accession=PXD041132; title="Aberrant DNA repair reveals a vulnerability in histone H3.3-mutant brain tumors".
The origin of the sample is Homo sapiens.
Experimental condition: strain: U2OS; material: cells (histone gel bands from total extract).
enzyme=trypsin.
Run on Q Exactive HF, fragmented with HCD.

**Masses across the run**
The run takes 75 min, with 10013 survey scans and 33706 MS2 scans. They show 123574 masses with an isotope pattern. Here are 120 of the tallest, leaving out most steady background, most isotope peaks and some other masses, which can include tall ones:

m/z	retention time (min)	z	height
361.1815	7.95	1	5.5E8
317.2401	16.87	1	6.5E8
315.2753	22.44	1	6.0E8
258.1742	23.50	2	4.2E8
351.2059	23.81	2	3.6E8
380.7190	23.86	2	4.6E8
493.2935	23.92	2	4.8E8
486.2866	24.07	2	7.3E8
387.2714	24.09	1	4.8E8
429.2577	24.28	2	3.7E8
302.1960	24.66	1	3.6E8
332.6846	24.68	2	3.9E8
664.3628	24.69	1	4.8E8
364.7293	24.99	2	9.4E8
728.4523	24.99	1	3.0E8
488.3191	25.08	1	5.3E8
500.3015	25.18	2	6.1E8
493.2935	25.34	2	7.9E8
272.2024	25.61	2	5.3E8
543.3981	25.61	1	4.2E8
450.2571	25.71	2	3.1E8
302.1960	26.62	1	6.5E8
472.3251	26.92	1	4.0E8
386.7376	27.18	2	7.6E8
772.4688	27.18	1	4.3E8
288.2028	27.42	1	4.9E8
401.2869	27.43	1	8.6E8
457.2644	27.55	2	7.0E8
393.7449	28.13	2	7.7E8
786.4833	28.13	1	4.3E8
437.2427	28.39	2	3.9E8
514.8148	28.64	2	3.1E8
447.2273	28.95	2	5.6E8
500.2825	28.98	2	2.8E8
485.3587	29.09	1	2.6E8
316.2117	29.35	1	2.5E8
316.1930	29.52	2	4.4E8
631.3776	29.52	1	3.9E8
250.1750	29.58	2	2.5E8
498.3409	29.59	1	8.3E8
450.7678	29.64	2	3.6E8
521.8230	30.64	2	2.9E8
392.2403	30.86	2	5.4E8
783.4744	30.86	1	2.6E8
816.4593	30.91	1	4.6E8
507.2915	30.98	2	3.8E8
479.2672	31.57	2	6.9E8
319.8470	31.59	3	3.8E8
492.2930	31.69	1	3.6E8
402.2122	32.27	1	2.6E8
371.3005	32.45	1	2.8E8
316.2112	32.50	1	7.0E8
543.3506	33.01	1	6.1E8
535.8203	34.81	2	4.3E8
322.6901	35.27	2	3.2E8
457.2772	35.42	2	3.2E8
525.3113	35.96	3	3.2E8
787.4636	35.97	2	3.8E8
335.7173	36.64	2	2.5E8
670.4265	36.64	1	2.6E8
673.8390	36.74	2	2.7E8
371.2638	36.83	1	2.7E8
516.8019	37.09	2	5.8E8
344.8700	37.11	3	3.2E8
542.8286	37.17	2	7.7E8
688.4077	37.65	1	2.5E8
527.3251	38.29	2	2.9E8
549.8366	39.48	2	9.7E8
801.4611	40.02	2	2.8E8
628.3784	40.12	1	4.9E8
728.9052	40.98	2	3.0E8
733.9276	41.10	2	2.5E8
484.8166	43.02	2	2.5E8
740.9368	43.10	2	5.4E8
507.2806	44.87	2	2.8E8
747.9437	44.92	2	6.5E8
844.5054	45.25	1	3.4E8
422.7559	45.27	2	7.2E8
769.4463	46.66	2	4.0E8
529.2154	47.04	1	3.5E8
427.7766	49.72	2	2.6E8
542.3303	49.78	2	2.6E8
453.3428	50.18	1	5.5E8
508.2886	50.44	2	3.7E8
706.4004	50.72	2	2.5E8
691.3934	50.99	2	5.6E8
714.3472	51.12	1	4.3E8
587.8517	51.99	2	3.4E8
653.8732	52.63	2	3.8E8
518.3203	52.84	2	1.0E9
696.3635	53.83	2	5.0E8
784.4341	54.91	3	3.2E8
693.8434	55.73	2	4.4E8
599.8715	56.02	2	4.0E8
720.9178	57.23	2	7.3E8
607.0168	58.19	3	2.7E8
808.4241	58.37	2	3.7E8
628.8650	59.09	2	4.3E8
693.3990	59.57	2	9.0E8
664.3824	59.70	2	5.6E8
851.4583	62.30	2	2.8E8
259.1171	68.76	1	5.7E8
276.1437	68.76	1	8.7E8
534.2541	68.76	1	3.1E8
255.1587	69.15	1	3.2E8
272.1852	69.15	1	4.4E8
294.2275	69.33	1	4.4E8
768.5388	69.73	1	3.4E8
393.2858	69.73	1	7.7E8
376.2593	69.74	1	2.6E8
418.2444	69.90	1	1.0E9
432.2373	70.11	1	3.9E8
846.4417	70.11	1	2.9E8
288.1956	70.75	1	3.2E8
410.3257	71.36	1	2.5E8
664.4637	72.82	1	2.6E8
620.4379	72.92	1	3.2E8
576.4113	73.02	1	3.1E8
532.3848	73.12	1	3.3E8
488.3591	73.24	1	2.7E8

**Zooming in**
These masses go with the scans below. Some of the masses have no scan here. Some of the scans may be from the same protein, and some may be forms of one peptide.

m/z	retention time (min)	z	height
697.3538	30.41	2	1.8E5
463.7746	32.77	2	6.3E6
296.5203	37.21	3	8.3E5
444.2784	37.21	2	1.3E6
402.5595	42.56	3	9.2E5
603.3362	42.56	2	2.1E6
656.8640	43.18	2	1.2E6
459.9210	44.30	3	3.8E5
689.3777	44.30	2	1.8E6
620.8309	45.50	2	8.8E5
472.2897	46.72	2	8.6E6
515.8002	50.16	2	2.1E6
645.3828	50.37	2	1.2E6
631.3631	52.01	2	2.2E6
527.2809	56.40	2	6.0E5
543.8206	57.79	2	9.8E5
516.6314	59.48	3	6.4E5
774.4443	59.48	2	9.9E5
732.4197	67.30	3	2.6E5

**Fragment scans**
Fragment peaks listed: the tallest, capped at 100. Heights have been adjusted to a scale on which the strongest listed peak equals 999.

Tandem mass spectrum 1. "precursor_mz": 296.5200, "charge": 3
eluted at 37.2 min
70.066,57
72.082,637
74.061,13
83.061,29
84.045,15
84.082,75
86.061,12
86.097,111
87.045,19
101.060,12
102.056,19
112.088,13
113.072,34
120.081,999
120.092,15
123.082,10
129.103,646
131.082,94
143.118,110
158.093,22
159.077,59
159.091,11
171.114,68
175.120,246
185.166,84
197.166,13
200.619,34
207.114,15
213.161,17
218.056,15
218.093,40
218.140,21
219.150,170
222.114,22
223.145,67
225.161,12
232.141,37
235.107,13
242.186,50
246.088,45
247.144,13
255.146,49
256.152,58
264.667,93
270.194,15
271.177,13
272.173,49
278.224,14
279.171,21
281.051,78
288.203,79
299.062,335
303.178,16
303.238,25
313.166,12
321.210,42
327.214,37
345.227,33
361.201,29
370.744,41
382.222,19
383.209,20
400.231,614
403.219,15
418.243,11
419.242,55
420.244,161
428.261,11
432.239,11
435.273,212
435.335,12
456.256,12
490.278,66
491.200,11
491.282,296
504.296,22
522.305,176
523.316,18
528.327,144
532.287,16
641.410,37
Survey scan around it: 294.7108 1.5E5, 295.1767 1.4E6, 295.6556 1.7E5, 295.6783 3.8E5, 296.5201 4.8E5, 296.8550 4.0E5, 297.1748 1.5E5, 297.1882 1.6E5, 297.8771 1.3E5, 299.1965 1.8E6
Annotated peaks:
70.066: imm P
72.082: imm V
84.045: imm Q-NH3
84.082: imm K-NH3
86.097: imm L/I
112.088: imm R-NH3
120.081: imm F
158.093: y_1-NH3
175.120: y_1
185.166: VL-CO internal
200.619: y_3++
213.161: VL internal
219.150: a_2
242.186: LK internal
247.144: b_2
256.152: y_4-NH3++
264.667: y_4++
303.178: y_2
321.210: y_5++
370.744: y_6++
382.222: y_3-H2O
383.209: y_3-NH3
400.231: y_3
528.327: y_4
641.410: y_5
Top candidate: FVLKPQR, 0.99
Source protein: Glutathione synthetase (GSS, P48637)

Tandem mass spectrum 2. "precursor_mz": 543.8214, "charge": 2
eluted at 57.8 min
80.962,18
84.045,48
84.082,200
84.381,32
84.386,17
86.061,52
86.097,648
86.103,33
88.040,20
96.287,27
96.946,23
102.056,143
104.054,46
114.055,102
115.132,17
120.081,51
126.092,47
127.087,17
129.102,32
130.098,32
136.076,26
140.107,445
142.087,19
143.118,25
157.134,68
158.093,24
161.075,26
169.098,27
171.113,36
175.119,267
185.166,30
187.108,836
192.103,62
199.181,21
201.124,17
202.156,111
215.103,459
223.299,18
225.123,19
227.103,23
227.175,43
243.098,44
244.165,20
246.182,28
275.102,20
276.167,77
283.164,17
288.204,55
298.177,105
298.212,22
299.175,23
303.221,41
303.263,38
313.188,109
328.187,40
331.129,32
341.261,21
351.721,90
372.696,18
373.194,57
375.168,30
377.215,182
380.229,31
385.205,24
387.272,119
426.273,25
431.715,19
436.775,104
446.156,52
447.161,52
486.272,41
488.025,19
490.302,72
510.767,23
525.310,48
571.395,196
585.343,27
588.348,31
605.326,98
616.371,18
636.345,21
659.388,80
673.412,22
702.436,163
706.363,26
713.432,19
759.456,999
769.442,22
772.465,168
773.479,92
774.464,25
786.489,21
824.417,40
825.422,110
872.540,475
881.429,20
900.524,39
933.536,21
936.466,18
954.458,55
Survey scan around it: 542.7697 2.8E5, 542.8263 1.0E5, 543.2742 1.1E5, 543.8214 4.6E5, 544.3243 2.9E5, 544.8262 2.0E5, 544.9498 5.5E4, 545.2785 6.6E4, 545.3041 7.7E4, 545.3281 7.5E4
Annotated peaks:
86.097: imm L/I
88.040: a_1
104.054: imm M
143.118: LG-CO internal
158.093: y_1-NH3
171.113: LG internal
175.119: y_1
187.108: a_2
215.103: b_2
288.204: y_2
328.187: b_3
351.721: y_5++
380.229: y_6++
385.205: b_4
387.272: y_3
436.775: y_7++
486.272: LGMK[Propionyl] internal
571.395: y_4
702.436: y_5
759.456: y_6
872.540: y_7
Top candidate: DVLGMK[Propionyl]VLR, 0.90
Source protein: a variant or close relative of Glyoxalase domain-containing protein 4 (GLOD4, Q9HC38)

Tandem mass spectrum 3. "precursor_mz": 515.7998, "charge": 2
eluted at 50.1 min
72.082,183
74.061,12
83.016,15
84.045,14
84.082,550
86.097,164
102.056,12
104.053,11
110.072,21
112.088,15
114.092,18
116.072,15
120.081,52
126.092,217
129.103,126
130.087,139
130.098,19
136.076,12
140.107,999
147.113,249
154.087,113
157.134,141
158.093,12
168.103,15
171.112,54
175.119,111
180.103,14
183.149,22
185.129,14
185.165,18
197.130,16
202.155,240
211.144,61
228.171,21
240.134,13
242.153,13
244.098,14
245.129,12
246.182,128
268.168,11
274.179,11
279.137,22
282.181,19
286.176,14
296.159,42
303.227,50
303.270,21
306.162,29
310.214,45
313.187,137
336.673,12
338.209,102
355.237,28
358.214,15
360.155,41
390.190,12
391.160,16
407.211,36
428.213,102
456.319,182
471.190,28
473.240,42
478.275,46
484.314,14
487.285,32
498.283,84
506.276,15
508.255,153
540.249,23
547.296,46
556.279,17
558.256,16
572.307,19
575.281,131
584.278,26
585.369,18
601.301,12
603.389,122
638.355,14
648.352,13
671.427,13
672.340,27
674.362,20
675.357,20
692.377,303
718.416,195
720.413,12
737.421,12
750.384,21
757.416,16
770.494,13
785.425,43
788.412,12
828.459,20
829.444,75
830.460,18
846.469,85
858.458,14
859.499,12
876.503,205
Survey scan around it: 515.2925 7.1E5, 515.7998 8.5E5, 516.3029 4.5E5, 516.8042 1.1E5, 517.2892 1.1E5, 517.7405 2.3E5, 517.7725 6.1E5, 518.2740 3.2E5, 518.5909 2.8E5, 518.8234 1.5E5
Annotated peaks:
72.082: imm V
84.045: imm Q-NH3
84.082: imm K-NH3
86.097: imm L/I
120.081: imm F
129.103: y_1-H2O
130.087: y_1-NH3
147.113: y_1
157.134: a_1
185.129: b_1
228.171: y_2-H2O
246.182: y_2
279.137: b_4-H2O++
296.159: b_2-NH3
310.214: PLV internal
313.187: b_2
336.673: b_5++
358.214: FPL internal
360.155: DFP internal
391.160: QDF internal
428.213: b_3
456.319: y_4
473.240: DFPL internal
558.256: b_4-NH3
575.281: b_4
603.389: y_5
672.340: b_5
718.416: y_6
785.425: b_6
828.459: y_7-H2O
829.444: y_7-NH3
846.469: y_7
Top candidate: [Propionyl]-KQDFPLVK, 0.55 / K[Propionyl]QDFPLVK, 0.30
Localization is not certain.
Source protein: V-type proton ATPase subunit E 1 (ATP6V1E1, P36543)

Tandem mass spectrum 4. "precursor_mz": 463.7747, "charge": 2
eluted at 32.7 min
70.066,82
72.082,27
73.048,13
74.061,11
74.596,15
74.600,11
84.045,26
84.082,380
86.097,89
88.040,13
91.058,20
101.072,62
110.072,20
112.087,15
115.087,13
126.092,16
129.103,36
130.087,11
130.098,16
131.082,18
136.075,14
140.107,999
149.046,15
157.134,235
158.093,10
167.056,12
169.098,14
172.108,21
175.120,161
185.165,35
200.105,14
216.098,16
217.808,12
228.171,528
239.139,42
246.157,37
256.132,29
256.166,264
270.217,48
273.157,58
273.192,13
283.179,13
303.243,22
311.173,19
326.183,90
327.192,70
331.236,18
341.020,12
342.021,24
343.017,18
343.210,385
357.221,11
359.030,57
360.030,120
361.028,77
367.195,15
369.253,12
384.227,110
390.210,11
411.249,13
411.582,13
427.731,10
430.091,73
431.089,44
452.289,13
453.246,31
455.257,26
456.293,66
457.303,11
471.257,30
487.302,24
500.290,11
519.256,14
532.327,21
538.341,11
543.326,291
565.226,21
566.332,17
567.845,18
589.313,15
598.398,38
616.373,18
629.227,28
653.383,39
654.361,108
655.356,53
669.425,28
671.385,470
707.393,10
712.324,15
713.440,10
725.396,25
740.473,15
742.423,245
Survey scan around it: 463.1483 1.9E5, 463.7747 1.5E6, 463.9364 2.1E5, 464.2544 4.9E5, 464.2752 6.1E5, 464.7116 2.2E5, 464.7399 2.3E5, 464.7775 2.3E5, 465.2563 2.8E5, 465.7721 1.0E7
Annotated peaks:
70.066: imm P
84.045: imm Q-NH3
86.097: imm L/I
101.072: imm Q
112.087: imm R-NH3
157.134: a_1
158.093: y_1-NH3
169.098: PA internal
172.108: AQ-CO internal
175.120: y_1
200.105: AQ internal
216.098: QS internal
228.171: a_2
239.139: b_2-NH3
246.157: y_2
256.166: b_2
326.183: y_3-NH3
327.192: y_6-H2O++
343.210: y_3
367.195: b_3-NH3
384.227: b_3
453.246: b_4-H2O
455.257: precursor-NH3++
456.293: y_4
471.257: b_4
543.326: y_5
566.332: b_5-H2O
654.361: y_6-NH3
671.385: y_6
725.396: y_7-NH3
742.423: y_7
Top candidate: K[Propionyl]AQSIPAR, 0.85 / other, 0.15
Source protein: Craniofacial development protein 1 (CFDP1, Q9UEE9)

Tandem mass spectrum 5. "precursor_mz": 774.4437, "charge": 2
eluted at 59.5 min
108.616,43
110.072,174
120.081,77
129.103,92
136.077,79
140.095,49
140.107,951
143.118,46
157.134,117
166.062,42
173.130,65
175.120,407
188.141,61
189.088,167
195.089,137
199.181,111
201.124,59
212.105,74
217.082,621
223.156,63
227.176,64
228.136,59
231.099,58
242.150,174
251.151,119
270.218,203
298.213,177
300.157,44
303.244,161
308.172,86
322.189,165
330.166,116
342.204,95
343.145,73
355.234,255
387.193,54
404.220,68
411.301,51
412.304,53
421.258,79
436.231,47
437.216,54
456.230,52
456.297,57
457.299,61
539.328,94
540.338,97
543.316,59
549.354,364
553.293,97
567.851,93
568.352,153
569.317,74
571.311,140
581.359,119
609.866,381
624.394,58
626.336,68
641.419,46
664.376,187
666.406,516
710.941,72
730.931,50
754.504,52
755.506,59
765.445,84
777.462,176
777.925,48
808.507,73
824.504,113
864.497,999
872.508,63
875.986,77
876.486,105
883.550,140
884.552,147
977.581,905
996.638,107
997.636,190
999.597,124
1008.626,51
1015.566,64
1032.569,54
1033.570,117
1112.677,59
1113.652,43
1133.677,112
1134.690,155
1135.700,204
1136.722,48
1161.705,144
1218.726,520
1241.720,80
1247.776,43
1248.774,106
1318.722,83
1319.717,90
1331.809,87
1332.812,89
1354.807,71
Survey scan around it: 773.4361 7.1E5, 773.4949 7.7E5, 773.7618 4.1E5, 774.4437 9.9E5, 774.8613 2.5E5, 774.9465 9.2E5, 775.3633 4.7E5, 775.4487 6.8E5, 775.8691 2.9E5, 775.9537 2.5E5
Annotated peaks:
120.081: imm F
173.130: LS-CO internal
175.120: y_1
189.088: a_2
201.124: LS internal
217.082: b_2
242.150: GK[Propionyl] internal
270.218: K[Propionyl]L-CO internal
298.213: K[Propionyl]L internal
300.157: ELG internal
322.189: y_2
330.166: b_3
355.234: LGK[Propionyl] internal
387.193: b_4
421.258: y_3
543.316: a_5
549.354: y_4
571.311: b_5
581.359: y_9++
609.866: y_10++
664.376: y_5
666.406: y_11++
730.931: y_12++
765.445: precursor-H2O++
777.462: y_6
864.497: y_7
977.581: y_8
1161.705: y_9
1218.726: y_10
1331.809: y_11
1332.812: y_11 iso1
Top candidate: SELGK[Propionyl]LSLDKVFR, 0.90
Source protein: Stomatin-like protein 2, mitochondrial (STOML2, Q9UJZ1)

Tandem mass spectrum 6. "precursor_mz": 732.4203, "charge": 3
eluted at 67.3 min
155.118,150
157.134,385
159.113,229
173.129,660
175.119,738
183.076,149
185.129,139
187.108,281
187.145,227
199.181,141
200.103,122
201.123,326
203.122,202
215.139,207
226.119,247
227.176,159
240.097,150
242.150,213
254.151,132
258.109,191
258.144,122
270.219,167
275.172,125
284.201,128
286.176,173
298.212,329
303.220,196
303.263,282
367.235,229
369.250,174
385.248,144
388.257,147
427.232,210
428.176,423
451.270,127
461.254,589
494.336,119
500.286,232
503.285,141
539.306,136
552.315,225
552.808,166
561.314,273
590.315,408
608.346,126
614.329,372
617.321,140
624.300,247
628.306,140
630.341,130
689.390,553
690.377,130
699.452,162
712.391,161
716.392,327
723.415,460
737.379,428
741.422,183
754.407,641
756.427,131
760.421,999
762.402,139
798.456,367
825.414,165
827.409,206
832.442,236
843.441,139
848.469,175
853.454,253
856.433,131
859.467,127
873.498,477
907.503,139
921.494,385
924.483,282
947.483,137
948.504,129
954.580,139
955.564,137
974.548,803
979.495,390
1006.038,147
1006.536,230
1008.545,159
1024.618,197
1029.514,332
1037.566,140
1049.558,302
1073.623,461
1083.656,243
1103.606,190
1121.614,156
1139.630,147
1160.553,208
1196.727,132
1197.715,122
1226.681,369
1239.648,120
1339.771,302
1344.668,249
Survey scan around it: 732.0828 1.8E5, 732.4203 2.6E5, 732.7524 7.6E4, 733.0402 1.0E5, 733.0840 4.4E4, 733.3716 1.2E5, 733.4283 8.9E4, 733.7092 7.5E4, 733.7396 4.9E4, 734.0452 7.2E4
Annotated peaks:
173.129: a_2
201.123: b_2
258.144: y_2-NH3
275.172: y_2
286.176: TLA internal
388.257: y_3
428.176: PQSD internal
494.336: PVLK[Propionyl] internal
503.285: y_4
552.315: b_10-H2O++
552.808: b_10-NH3++
561.314: b_10++
590.315: y_5
624.300: PQSDPV internal
689.390: y_6
760.421: y_7
873.498: y_8
974.548: y_9
1073.623: y_10
1103.606: b_10-H2O
1121.614: b_10
Top candidate: SLPQSDPVLK[Propionyl]VTLAVSDLQK isolated at M+1, 0.90
Source protein: Glyoxalase domain-containing protein 4 (GLOD4, Q9HC38)

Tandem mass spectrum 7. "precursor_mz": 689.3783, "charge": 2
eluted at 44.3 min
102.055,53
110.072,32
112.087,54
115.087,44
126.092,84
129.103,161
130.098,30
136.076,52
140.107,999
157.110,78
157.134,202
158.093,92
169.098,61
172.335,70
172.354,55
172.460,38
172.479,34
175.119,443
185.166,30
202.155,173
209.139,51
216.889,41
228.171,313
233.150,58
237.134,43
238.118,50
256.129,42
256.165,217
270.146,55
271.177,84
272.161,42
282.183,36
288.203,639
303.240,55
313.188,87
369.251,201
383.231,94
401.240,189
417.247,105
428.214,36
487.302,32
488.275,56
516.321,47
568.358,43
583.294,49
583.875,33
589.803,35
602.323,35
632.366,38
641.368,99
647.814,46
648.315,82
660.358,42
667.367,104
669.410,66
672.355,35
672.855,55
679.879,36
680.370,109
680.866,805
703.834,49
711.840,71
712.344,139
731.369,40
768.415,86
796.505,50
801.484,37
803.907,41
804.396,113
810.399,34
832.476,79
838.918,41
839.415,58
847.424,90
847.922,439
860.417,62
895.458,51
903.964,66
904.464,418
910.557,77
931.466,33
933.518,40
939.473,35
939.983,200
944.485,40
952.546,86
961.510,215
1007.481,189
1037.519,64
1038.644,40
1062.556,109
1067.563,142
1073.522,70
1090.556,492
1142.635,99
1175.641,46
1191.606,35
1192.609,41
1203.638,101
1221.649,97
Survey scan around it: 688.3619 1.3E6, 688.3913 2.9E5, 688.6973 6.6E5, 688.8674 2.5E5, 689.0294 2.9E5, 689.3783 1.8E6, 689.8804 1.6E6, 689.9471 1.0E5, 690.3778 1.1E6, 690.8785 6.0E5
Annotated peaks:
102.055: imm E
112.087: imm R-NH3
136.076: imm Y
157.110: y_1-H2O
158.093: y_1-NH3
175.119: y_1
271.177: y_2-NH3
288.203: y_2
417.247: y_3
568.358: b_4
602.323: b_9++
669.410: b_5
680.370: precursor-H2O++
680.866: precursor-NH3++
810.399: y_6
832.476: b_6
933.518: a_7
944.485: b_7-NH3
961.510: b_7
1037.519: y_8
1062.556: a_8
1073.522: b_8-NH3
1090.556: b_8
1175.641: a_9
1203.638: b_9
1221.649: y_9
Top candidate: RK[Propionyl]NITYEELR, 0.90
Source protein: OCIA domain-containing protein 1 (OCIAD1, Q9NX40)

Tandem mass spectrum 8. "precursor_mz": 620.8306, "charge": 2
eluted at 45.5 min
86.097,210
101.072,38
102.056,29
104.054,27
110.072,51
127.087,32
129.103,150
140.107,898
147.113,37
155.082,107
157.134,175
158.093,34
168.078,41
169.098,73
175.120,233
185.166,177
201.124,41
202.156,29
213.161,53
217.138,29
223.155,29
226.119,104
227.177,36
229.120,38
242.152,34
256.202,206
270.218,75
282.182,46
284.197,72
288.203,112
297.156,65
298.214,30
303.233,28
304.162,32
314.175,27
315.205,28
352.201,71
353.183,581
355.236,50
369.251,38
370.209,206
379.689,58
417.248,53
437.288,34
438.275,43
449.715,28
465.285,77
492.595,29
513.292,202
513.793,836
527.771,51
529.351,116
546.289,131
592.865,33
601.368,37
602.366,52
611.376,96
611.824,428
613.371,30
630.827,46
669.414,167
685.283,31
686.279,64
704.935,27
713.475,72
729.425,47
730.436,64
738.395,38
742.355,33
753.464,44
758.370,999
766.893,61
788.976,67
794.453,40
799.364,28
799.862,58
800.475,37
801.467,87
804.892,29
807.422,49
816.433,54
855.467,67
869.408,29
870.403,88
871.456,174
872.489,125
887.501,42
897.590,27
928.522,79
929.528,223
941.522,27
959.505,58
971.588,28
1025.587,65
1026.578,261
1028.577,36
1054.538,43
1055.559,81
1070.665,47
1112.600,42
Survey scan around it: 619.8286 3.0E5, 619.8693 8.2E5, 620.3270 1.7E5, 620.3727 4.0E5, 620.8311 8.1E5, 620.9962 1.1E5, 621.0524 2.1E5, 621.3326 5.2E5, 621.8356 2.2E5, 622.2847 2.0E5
Annotated peaks:
86.097: imm L/I
101.072: a_1
102.056: imm E
158.093: a_2
168.078: b_2-H2O
175.120: y_1
288.203: y_2
352.201: b_3-H2O
353.183: b_3-NH3
355.236: GK[Propionyl]I internal
370.209: b_3
379.689: y_6++
417.248: y_3
465.285: b_4-H2O
546.289: y_4
611.824: precursor-H2O++
758.370: y_6
871.456: y_7
1112.600: y_9
Top candidate: QGK[Propionyl]IPDEELR, 0.90
Source protein: Endophilin-A2 (SH3GL1, Q99961) (or a close relative)

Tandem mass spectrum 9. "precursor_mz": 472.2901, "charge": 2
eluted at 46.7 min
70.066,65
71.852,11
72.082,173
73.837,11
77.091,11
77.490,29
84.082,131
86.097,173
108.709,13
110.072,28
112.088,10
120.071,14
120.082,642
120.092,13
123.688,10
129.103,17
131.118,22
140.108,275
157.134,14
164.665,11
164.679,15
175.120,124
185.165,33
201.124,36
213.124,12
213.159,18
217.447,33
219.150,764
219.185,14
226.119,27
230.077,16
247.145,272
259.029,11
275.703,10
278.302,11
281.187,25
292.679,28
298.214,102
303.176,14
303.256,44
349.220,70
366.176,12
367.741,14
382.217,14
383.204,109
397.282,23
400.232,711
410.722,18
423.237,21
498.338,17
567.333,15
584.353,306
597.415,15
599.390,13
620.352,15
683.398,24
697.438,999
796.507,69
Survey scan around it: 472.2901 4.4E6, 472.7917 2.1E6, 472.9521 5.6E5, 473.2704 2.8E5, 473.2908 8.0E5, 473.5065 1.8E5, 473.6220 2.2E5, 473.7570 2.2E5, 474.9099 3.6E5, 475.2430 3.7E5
Compared with scan 1, this peptide measures about 56.03 Da heavier. The peaks in common include that scan's b_2, y_1, y_2 and y_3. Shifted by that mass, divided by the ion's charge: scan 1's y_4 to 584.353, y_4++ to 292.679, y_5 to 697.438, y_5++ to 349.220.
Annotated peaks:
70.066: imm P
72.082: imm V
86.097: imm L/I
112.088: imm R-NH3
120.082: imm F
175.120: y_1
185.165: VL-CO internal
213.159: VL internal
219.150: a_2
226.119: PQ internal
247.145: b_2
292.679: y_4++
298.214: LK[Propionyl] internal
303.176: y_2
349.220: y_5++
383.204: y_3-NH3
397.282: VLK[Propionyl] internal
400.232: y_3
567.333: y_4-NH3
584.353: y_4
697.438: y_5
796.507: y_6
Top candidate: FVLK[Propionyl]PQR, 0.90
Source protein: Glutathione synthetase (GSS, P48637)

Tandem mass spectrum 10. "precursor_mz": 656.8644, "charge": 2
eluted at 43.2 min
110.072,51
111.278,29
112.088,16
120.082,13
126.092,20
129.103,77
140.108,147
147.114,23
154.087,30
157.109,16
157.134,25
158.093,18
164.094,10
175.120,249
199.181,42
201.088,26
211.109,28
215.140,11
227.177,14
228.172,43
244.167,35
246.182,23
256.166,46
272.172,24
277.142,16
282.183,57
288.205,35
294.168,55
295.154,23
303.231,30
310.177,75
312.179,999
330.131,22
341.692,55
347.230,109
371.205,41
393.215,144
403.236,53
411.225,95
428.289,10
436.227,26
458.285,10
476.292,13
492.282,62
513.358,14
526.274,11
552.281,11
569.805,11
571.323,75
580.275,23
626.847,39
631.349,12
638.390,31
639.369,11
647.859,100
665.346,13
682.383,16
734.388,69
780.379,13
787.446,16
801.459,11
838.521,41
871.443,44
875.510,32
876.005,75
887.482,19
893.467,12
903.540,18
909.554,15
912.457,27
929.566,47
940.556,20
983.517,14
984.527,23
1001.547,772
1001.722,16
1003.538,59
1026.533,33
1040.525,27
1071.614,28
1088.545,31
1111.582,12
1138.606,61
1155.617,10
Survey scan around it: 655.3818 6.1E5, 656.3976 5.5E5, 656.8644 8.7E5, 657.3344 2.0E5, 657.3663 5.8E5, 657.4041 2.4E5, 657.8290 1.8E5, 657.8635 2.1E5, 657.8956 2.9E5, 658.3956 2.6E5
Annotated peaks:
110.072: imm H
112.088: imm R-NH3
120.082: imm F
157.109: y_1-H2O
157.134: a_1
158.093: y_1-NH3
175.120: y_1
228.172: a_2
256.166: b_2
294.168: y_2-H2O
295.154: y_2-NH3
312.179: y_2
341.692: y_5++
371.205: DRV internal
403.236: b_3
526.274: y_4
569.805: b_9++
631.349: b_5
647.859: precursor-H2O++
665.346: y_5-NH3
682.383: y_5
780.379: y_6-NH3
787.446: b_6
893.467: y_7-NH3
984.527: b_8-NH3
1001.547: b_8
1040.525: y_8-NH3
1138.606: b_9
Top candidate: K[Propionyl]AFLDRVDHR, 0.85 / [Propionyl]-KAFLDRVDHR, 0.05
Localization is not certain.
Source protein: Craniofacial development protein 1 (CFDP1, Q9UEE9)

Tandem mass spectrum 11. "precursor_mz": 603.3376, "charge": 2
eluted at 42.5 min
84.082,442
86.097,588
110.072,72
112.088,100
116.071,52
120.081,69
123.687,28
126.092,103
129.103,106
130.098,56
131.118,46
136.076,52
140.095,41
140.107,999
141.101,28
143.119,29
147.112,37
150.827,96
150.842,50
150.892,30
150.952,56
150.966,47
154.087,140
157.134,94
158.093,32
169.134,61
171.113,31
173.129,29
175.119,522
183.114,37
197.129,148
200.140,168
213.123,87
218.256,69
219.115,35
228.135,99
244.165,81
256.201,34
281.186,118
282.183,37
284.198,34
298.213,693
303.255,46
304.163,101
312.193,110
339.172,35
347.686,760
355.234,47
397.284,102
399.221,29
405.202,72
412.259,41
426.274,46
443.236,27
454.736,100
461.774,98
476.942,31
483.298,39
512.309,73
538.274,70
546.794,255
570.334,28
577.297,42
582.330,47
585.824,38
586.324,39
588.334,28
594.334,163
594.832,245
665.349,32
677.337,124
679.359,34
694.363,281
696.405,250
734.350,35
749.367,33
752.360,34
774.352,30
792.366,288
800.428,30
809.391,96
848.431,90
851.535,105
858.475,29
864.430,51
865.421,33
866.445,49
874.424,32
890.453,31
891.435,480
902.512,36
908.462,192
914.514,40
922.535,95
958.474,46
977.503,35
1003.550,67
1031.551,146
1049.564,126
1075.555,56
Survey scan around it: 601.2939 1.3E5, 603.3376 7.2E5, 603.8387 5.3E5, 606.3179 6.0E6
Annotated peaks:
86.097: imm L/I
112.088: imm R-NH3
120.081: imm F
158.093: y_1-NH3
175.119: y_1
256.201: K[Propionyl]V-CO internal
281.186: b_2-NH3
284.198: K[Propionyl]V internal
298.213: b_2
304.163: y_2
339.172: y_5-NH3++
347.686: y_5++
397.284: b_3
405.202: y_6++
443.236: y_3-NH3
454.736: y_7++
512.309: b_4
546.794: y_8++
594.334: precursor-H2O++
677.337: y_5-NH3
694.363: y_5
792.366: y_6-NH3
809.391: y_6
890.453: y_7-H2O
891.435: y_7-NH3
902.512: b_7
908.462: y_7
1031.551: b_8
1075.555: y_8-NH3
Top candidate: LK[Propionyl]VDSFRER, 0.90
Source protein: Proteasome activator complex subunit 3 (PSME3, P61289)

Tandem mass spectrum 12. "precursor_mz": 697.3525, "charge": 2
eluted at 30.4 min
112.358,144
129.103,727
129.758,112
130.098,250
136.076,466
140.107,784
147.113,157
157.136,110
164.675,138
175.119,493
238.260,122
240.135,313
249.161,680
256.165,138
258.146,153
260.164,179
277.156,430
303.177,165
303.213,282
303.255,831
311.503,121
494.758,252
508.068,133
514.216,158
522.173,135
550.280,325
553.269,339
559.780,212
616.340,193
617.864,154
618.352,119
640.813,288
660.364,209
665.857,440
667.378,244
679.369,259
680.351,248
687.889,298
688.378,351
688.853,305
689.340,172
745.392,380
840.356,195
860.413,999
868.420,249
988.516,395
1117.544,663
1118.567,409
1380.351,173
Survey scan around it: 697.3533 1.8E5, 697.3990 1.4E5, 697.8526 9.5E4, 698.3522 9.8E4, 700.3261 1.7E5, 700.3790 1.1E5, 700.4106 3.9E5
Annotated peaks:
136.076: imm Y
175.119: y_1
249.161: a_2
277.156: b_2
303.177: y_2
494.758: y_7++
550.280: y_8-H2O++
616.340: y_4
640.813: y_9++
745.392: y_5
860.413: y_6
988.516: y_7
1117.544: y_8
Top candidate: IYEKDEEK[Propionyl]QR, 0.90
Source protein: Glyoxalase domain-containing protein 4 (GLOD4, Q9HC38)

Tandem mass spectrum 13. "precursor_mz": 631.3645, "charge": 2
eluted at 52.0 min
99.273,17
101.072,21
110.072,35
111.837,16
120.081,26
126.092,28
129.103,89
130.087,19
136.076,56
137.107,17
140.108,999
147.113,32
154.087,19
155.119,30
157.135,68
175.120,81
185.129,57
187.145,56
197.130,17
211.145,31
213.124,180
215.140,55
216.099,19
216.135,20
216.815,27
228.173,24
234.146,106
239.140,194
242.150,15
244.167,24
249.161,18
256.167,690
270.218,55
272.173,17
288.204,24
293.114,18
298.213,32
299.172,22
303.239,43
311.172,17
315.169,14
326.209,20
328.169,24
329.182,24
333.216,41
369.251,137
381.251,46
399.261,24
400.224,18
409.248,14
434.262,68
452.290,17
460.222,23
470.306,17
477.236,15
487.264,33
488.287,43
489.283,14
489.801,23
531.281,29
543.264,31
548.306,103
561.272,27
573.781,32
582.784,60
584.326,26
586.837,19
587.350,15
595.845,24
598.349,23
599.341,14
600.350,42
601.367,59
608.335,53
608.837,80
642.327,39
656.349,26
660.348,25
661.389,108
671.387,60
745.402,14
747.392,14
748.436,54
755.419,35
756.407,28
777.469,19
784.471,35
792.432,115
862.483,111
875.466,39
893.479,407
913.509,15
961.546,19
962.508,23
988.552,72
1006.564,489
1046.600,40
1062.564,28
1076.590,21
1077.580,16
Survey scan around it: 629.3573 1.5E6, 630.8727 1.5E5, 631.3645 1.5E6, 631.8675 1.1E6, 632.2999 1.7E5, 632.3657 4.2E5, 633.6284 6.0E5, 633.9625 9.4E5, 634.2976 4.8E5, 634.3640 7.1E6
Annotated peaks:
129.103: y_1-H2O
130.087: y_1-NH3
147.113: y_1
187.145: LT-CO internal
197.130: LT-H2O internal
215.140: LT internal
216.099: NT internal
216.135: y_2-H2O
228.173: a_2
234.146: y_2
239.140: b_2-NH3
256.167: b_2
270.218: K[Propionyl]L-CO internal
298.213: K[Propionyl]L internal
311.172: LNT-H2O internal
315.169: NTV internal
329.182: LNT internal
333.216: y_3
369.251: b_3
381.251: K[Propionyl]LT-H2O internal
399.261: K[Propionyl]LT internal
434.262: y_4
452.290: b_4-H2O
460.222: TMLN internal
531.281: y_5-NH3
548.306: y_5
586.837: y_10-H2O++
595.845: y_10++
661.389: y_6
792.432: y_7
875.466: y_8-H2O
893.479: y_8
988.552: y_9-H2O
1006.564: y_9
Top candidate: AK[Propionyl]LTMLNTVSK, 0.90
Source protein: Endophilin-A2 (SH3GL1, Q99961)

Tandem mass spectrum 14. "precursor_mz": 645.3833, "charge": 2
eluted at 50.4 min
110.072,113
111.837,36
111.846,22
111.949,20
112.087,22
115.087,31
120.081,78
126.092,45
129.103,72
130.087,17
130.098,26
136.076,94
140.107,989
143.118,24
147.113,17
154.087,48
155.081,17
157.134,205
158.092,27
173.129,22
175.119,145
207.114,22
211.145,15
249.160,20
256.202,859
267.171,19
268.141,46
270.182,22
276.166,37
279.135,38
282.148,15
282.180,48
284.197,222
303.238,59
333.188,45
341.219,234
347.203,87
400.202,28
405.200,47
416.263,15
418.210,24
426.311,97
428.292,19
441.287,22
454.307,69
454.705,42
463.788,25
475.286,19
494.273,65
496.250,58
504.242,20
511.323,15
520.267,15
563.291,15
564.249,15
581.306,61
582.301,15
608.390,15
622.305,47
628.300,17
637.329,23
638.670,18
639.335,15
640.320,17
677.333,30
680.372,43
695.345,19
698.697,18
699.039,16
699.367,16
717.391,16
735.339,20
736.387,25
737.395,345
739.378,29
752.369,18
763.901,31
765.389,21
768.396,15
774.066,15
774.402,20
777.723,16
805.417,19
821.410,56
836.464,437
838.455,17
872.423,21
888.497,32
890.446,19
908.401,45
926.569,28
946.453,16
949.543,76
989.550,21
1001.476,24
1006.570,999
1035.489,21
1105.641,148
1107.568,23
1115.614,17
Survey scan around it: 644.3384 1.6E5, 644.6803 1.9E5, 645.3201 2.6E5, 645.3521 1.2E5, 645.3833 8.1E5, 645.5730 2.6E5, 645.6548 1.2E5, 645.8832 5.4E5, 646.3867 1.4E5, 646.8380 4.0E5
Annotated peaks:
112.087: imm R-NH3
136.076: imm Y
157.134: a_1
158.092: y_1-NH3
175.119: y_1
256.202: a_2
267.171: b_2-NH3
270.182: VGI internal
276.166: y_2
284.197: b_2
333.188: y_3
341.219: b_3
426.311: a_4
454.307: b_4
496.250: y_4
680.372: y_5
737.395: y_6
836.464: y_7
949.543: y_8
989.550: y_9-NH3
1006.570: y_9
1105.641: y_10
Top candidate: K[Propionyl]VGIVGK[Propionyl]YGTR, 0.90
Source protein: Large ribosomal subunit protein eL43 (RPL37A, P61513)

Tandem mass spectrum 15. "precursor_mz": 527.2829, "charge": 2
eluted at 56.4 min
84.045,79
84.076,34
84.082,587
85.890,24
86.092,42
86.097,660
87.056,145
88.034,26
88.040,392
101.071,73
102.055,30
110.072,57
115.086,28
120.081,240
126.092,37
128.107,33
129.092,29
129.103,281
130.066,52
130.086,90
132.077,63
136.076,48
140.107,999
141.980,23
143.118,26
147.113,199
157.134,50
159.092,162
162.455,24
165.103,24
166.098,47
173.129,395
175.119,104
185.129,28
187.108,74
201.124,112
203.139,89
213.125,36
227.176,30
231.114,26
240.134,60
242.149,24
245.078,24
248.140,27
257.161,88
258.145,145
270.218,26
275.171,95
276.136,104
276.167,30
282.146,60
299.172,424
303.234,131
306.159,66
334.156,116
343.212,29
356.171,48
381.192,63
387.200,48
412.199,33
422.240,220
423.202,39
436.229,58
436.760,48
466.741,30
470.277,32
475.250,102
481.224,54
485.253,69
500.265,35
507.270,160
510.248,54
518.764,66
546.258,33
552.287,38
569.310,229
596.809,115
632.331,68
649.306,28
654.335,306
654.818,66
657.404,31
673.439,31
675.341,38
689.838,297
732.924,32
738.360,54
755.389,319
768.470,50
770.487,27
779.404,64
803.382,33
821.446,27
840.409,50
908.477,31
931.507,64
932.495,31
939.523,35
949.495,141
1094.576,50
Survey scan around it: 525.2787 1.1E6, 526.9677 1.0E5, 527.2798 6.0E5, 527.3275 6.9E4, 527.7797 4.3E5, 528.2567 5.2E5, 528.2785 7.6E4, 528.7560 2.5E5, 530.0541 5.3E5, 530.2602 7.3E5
Annotated peaks:
84.045: imm Q-NH3
84.082: imm K-NH3
87.056: a_1
101.071: imm Q
120.081: imm F
129.103: y_1-H2O
130.086: y_1-NH3
147.113: y_1
159.092: imm W
257.161: y_2-H2O
258.145: y_2-NH3
275.171: y_2
282.146: b_2-NH3
299.172: b_2
381.192: b_5-H2O++
422.240: y_3
423.202: FFQ internal
481.224: WFF internal
485.253: b_3
518.764: precursor-NH3++
552.287: y_4-NH3
569.310: y_4
738.360: y_5-NH3
755.389: y_5
939.523: y_6
Top candidate: NK[Propionyl]WFFQK, 0.90
Source protein: Large ribosomal subunit protein eL27 (RPL27, P61353)

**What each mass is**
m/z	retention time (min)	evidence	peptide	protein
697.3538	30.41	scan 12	IYEKDEEK[Propionyl]QR	GLOD4
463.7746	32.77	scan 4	K[Propionyl]AQSIPAR	CFDP1
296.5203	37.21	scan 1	FVLKPQR	GSS
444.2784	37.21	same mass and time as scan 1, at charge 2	FVLKPQR	GSS
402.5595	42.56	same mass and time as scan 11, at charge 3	LK[Propionyl]VDSFRER	PSME3
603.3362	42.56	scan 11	LK[Propionyl]VDSFRER	PSME3
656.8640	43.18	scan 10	K[Propionyl]AFLDRVDHR (site uncertain)	CFDP1
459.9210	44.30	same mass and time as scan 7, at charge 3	RK[Propionyl]NITYEELR	OCIAD1
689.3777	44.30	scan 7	RK[Propionyl]NITYEELR	OCIAD1
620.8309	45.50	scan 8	QGK[Propionyl]IPDEELR	SH3GL1 (or a close relative)
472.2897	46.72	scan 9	FVLK[Propionyl]PQR	GSS
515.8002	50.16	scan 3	[Propionyl]-KQDFPLVK (site uncertain)	ATP6V1E1
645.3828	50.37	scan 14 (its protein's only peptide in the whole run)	K[Propionyl]VGIVGK[Propionyl]YGTR	RPL37A (rests on one peptide)
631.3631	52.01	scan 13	AK[Propionyl]LTMLNTVSK	SH3GL1
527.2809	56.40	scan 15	NK[Propionyl]WFFQK	RPL27
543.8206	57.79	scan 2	DVLGMK[Propionyl]VLR	a variant or close relative of GLOD4
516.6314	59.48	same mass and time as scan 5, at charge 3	SELGK[Propionyl]LSLDKVFR	STOML2
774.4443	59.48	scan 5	SELGK[Propionyl]LSLDKVFR	STOML2
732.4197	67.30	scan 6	SLPQSDPVLK[Propionyl]VTLAVSDLQK isolated at M+1	GLOD4

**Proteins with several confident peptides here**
- Scans 2, 6 and 12: 3 peptides of Glyoxalase domain-containing protein 4 (GLOD4, Q9HC38) or of its close relatives.
- Scans 4 and 10: 2 peptides of Craniofacial development protein 1 (CFDP1, Q9UEE9). These scans cover residues 54-61 and 275-284 of its 299 residues.
- Scans 8 and 13: 2 peptides of Endophilin-A2 (SH3GL1, Q99961). These scans cover residues 66-76 and 175-184 of its 368 residues. 1 of the peptides could also come from a close relative.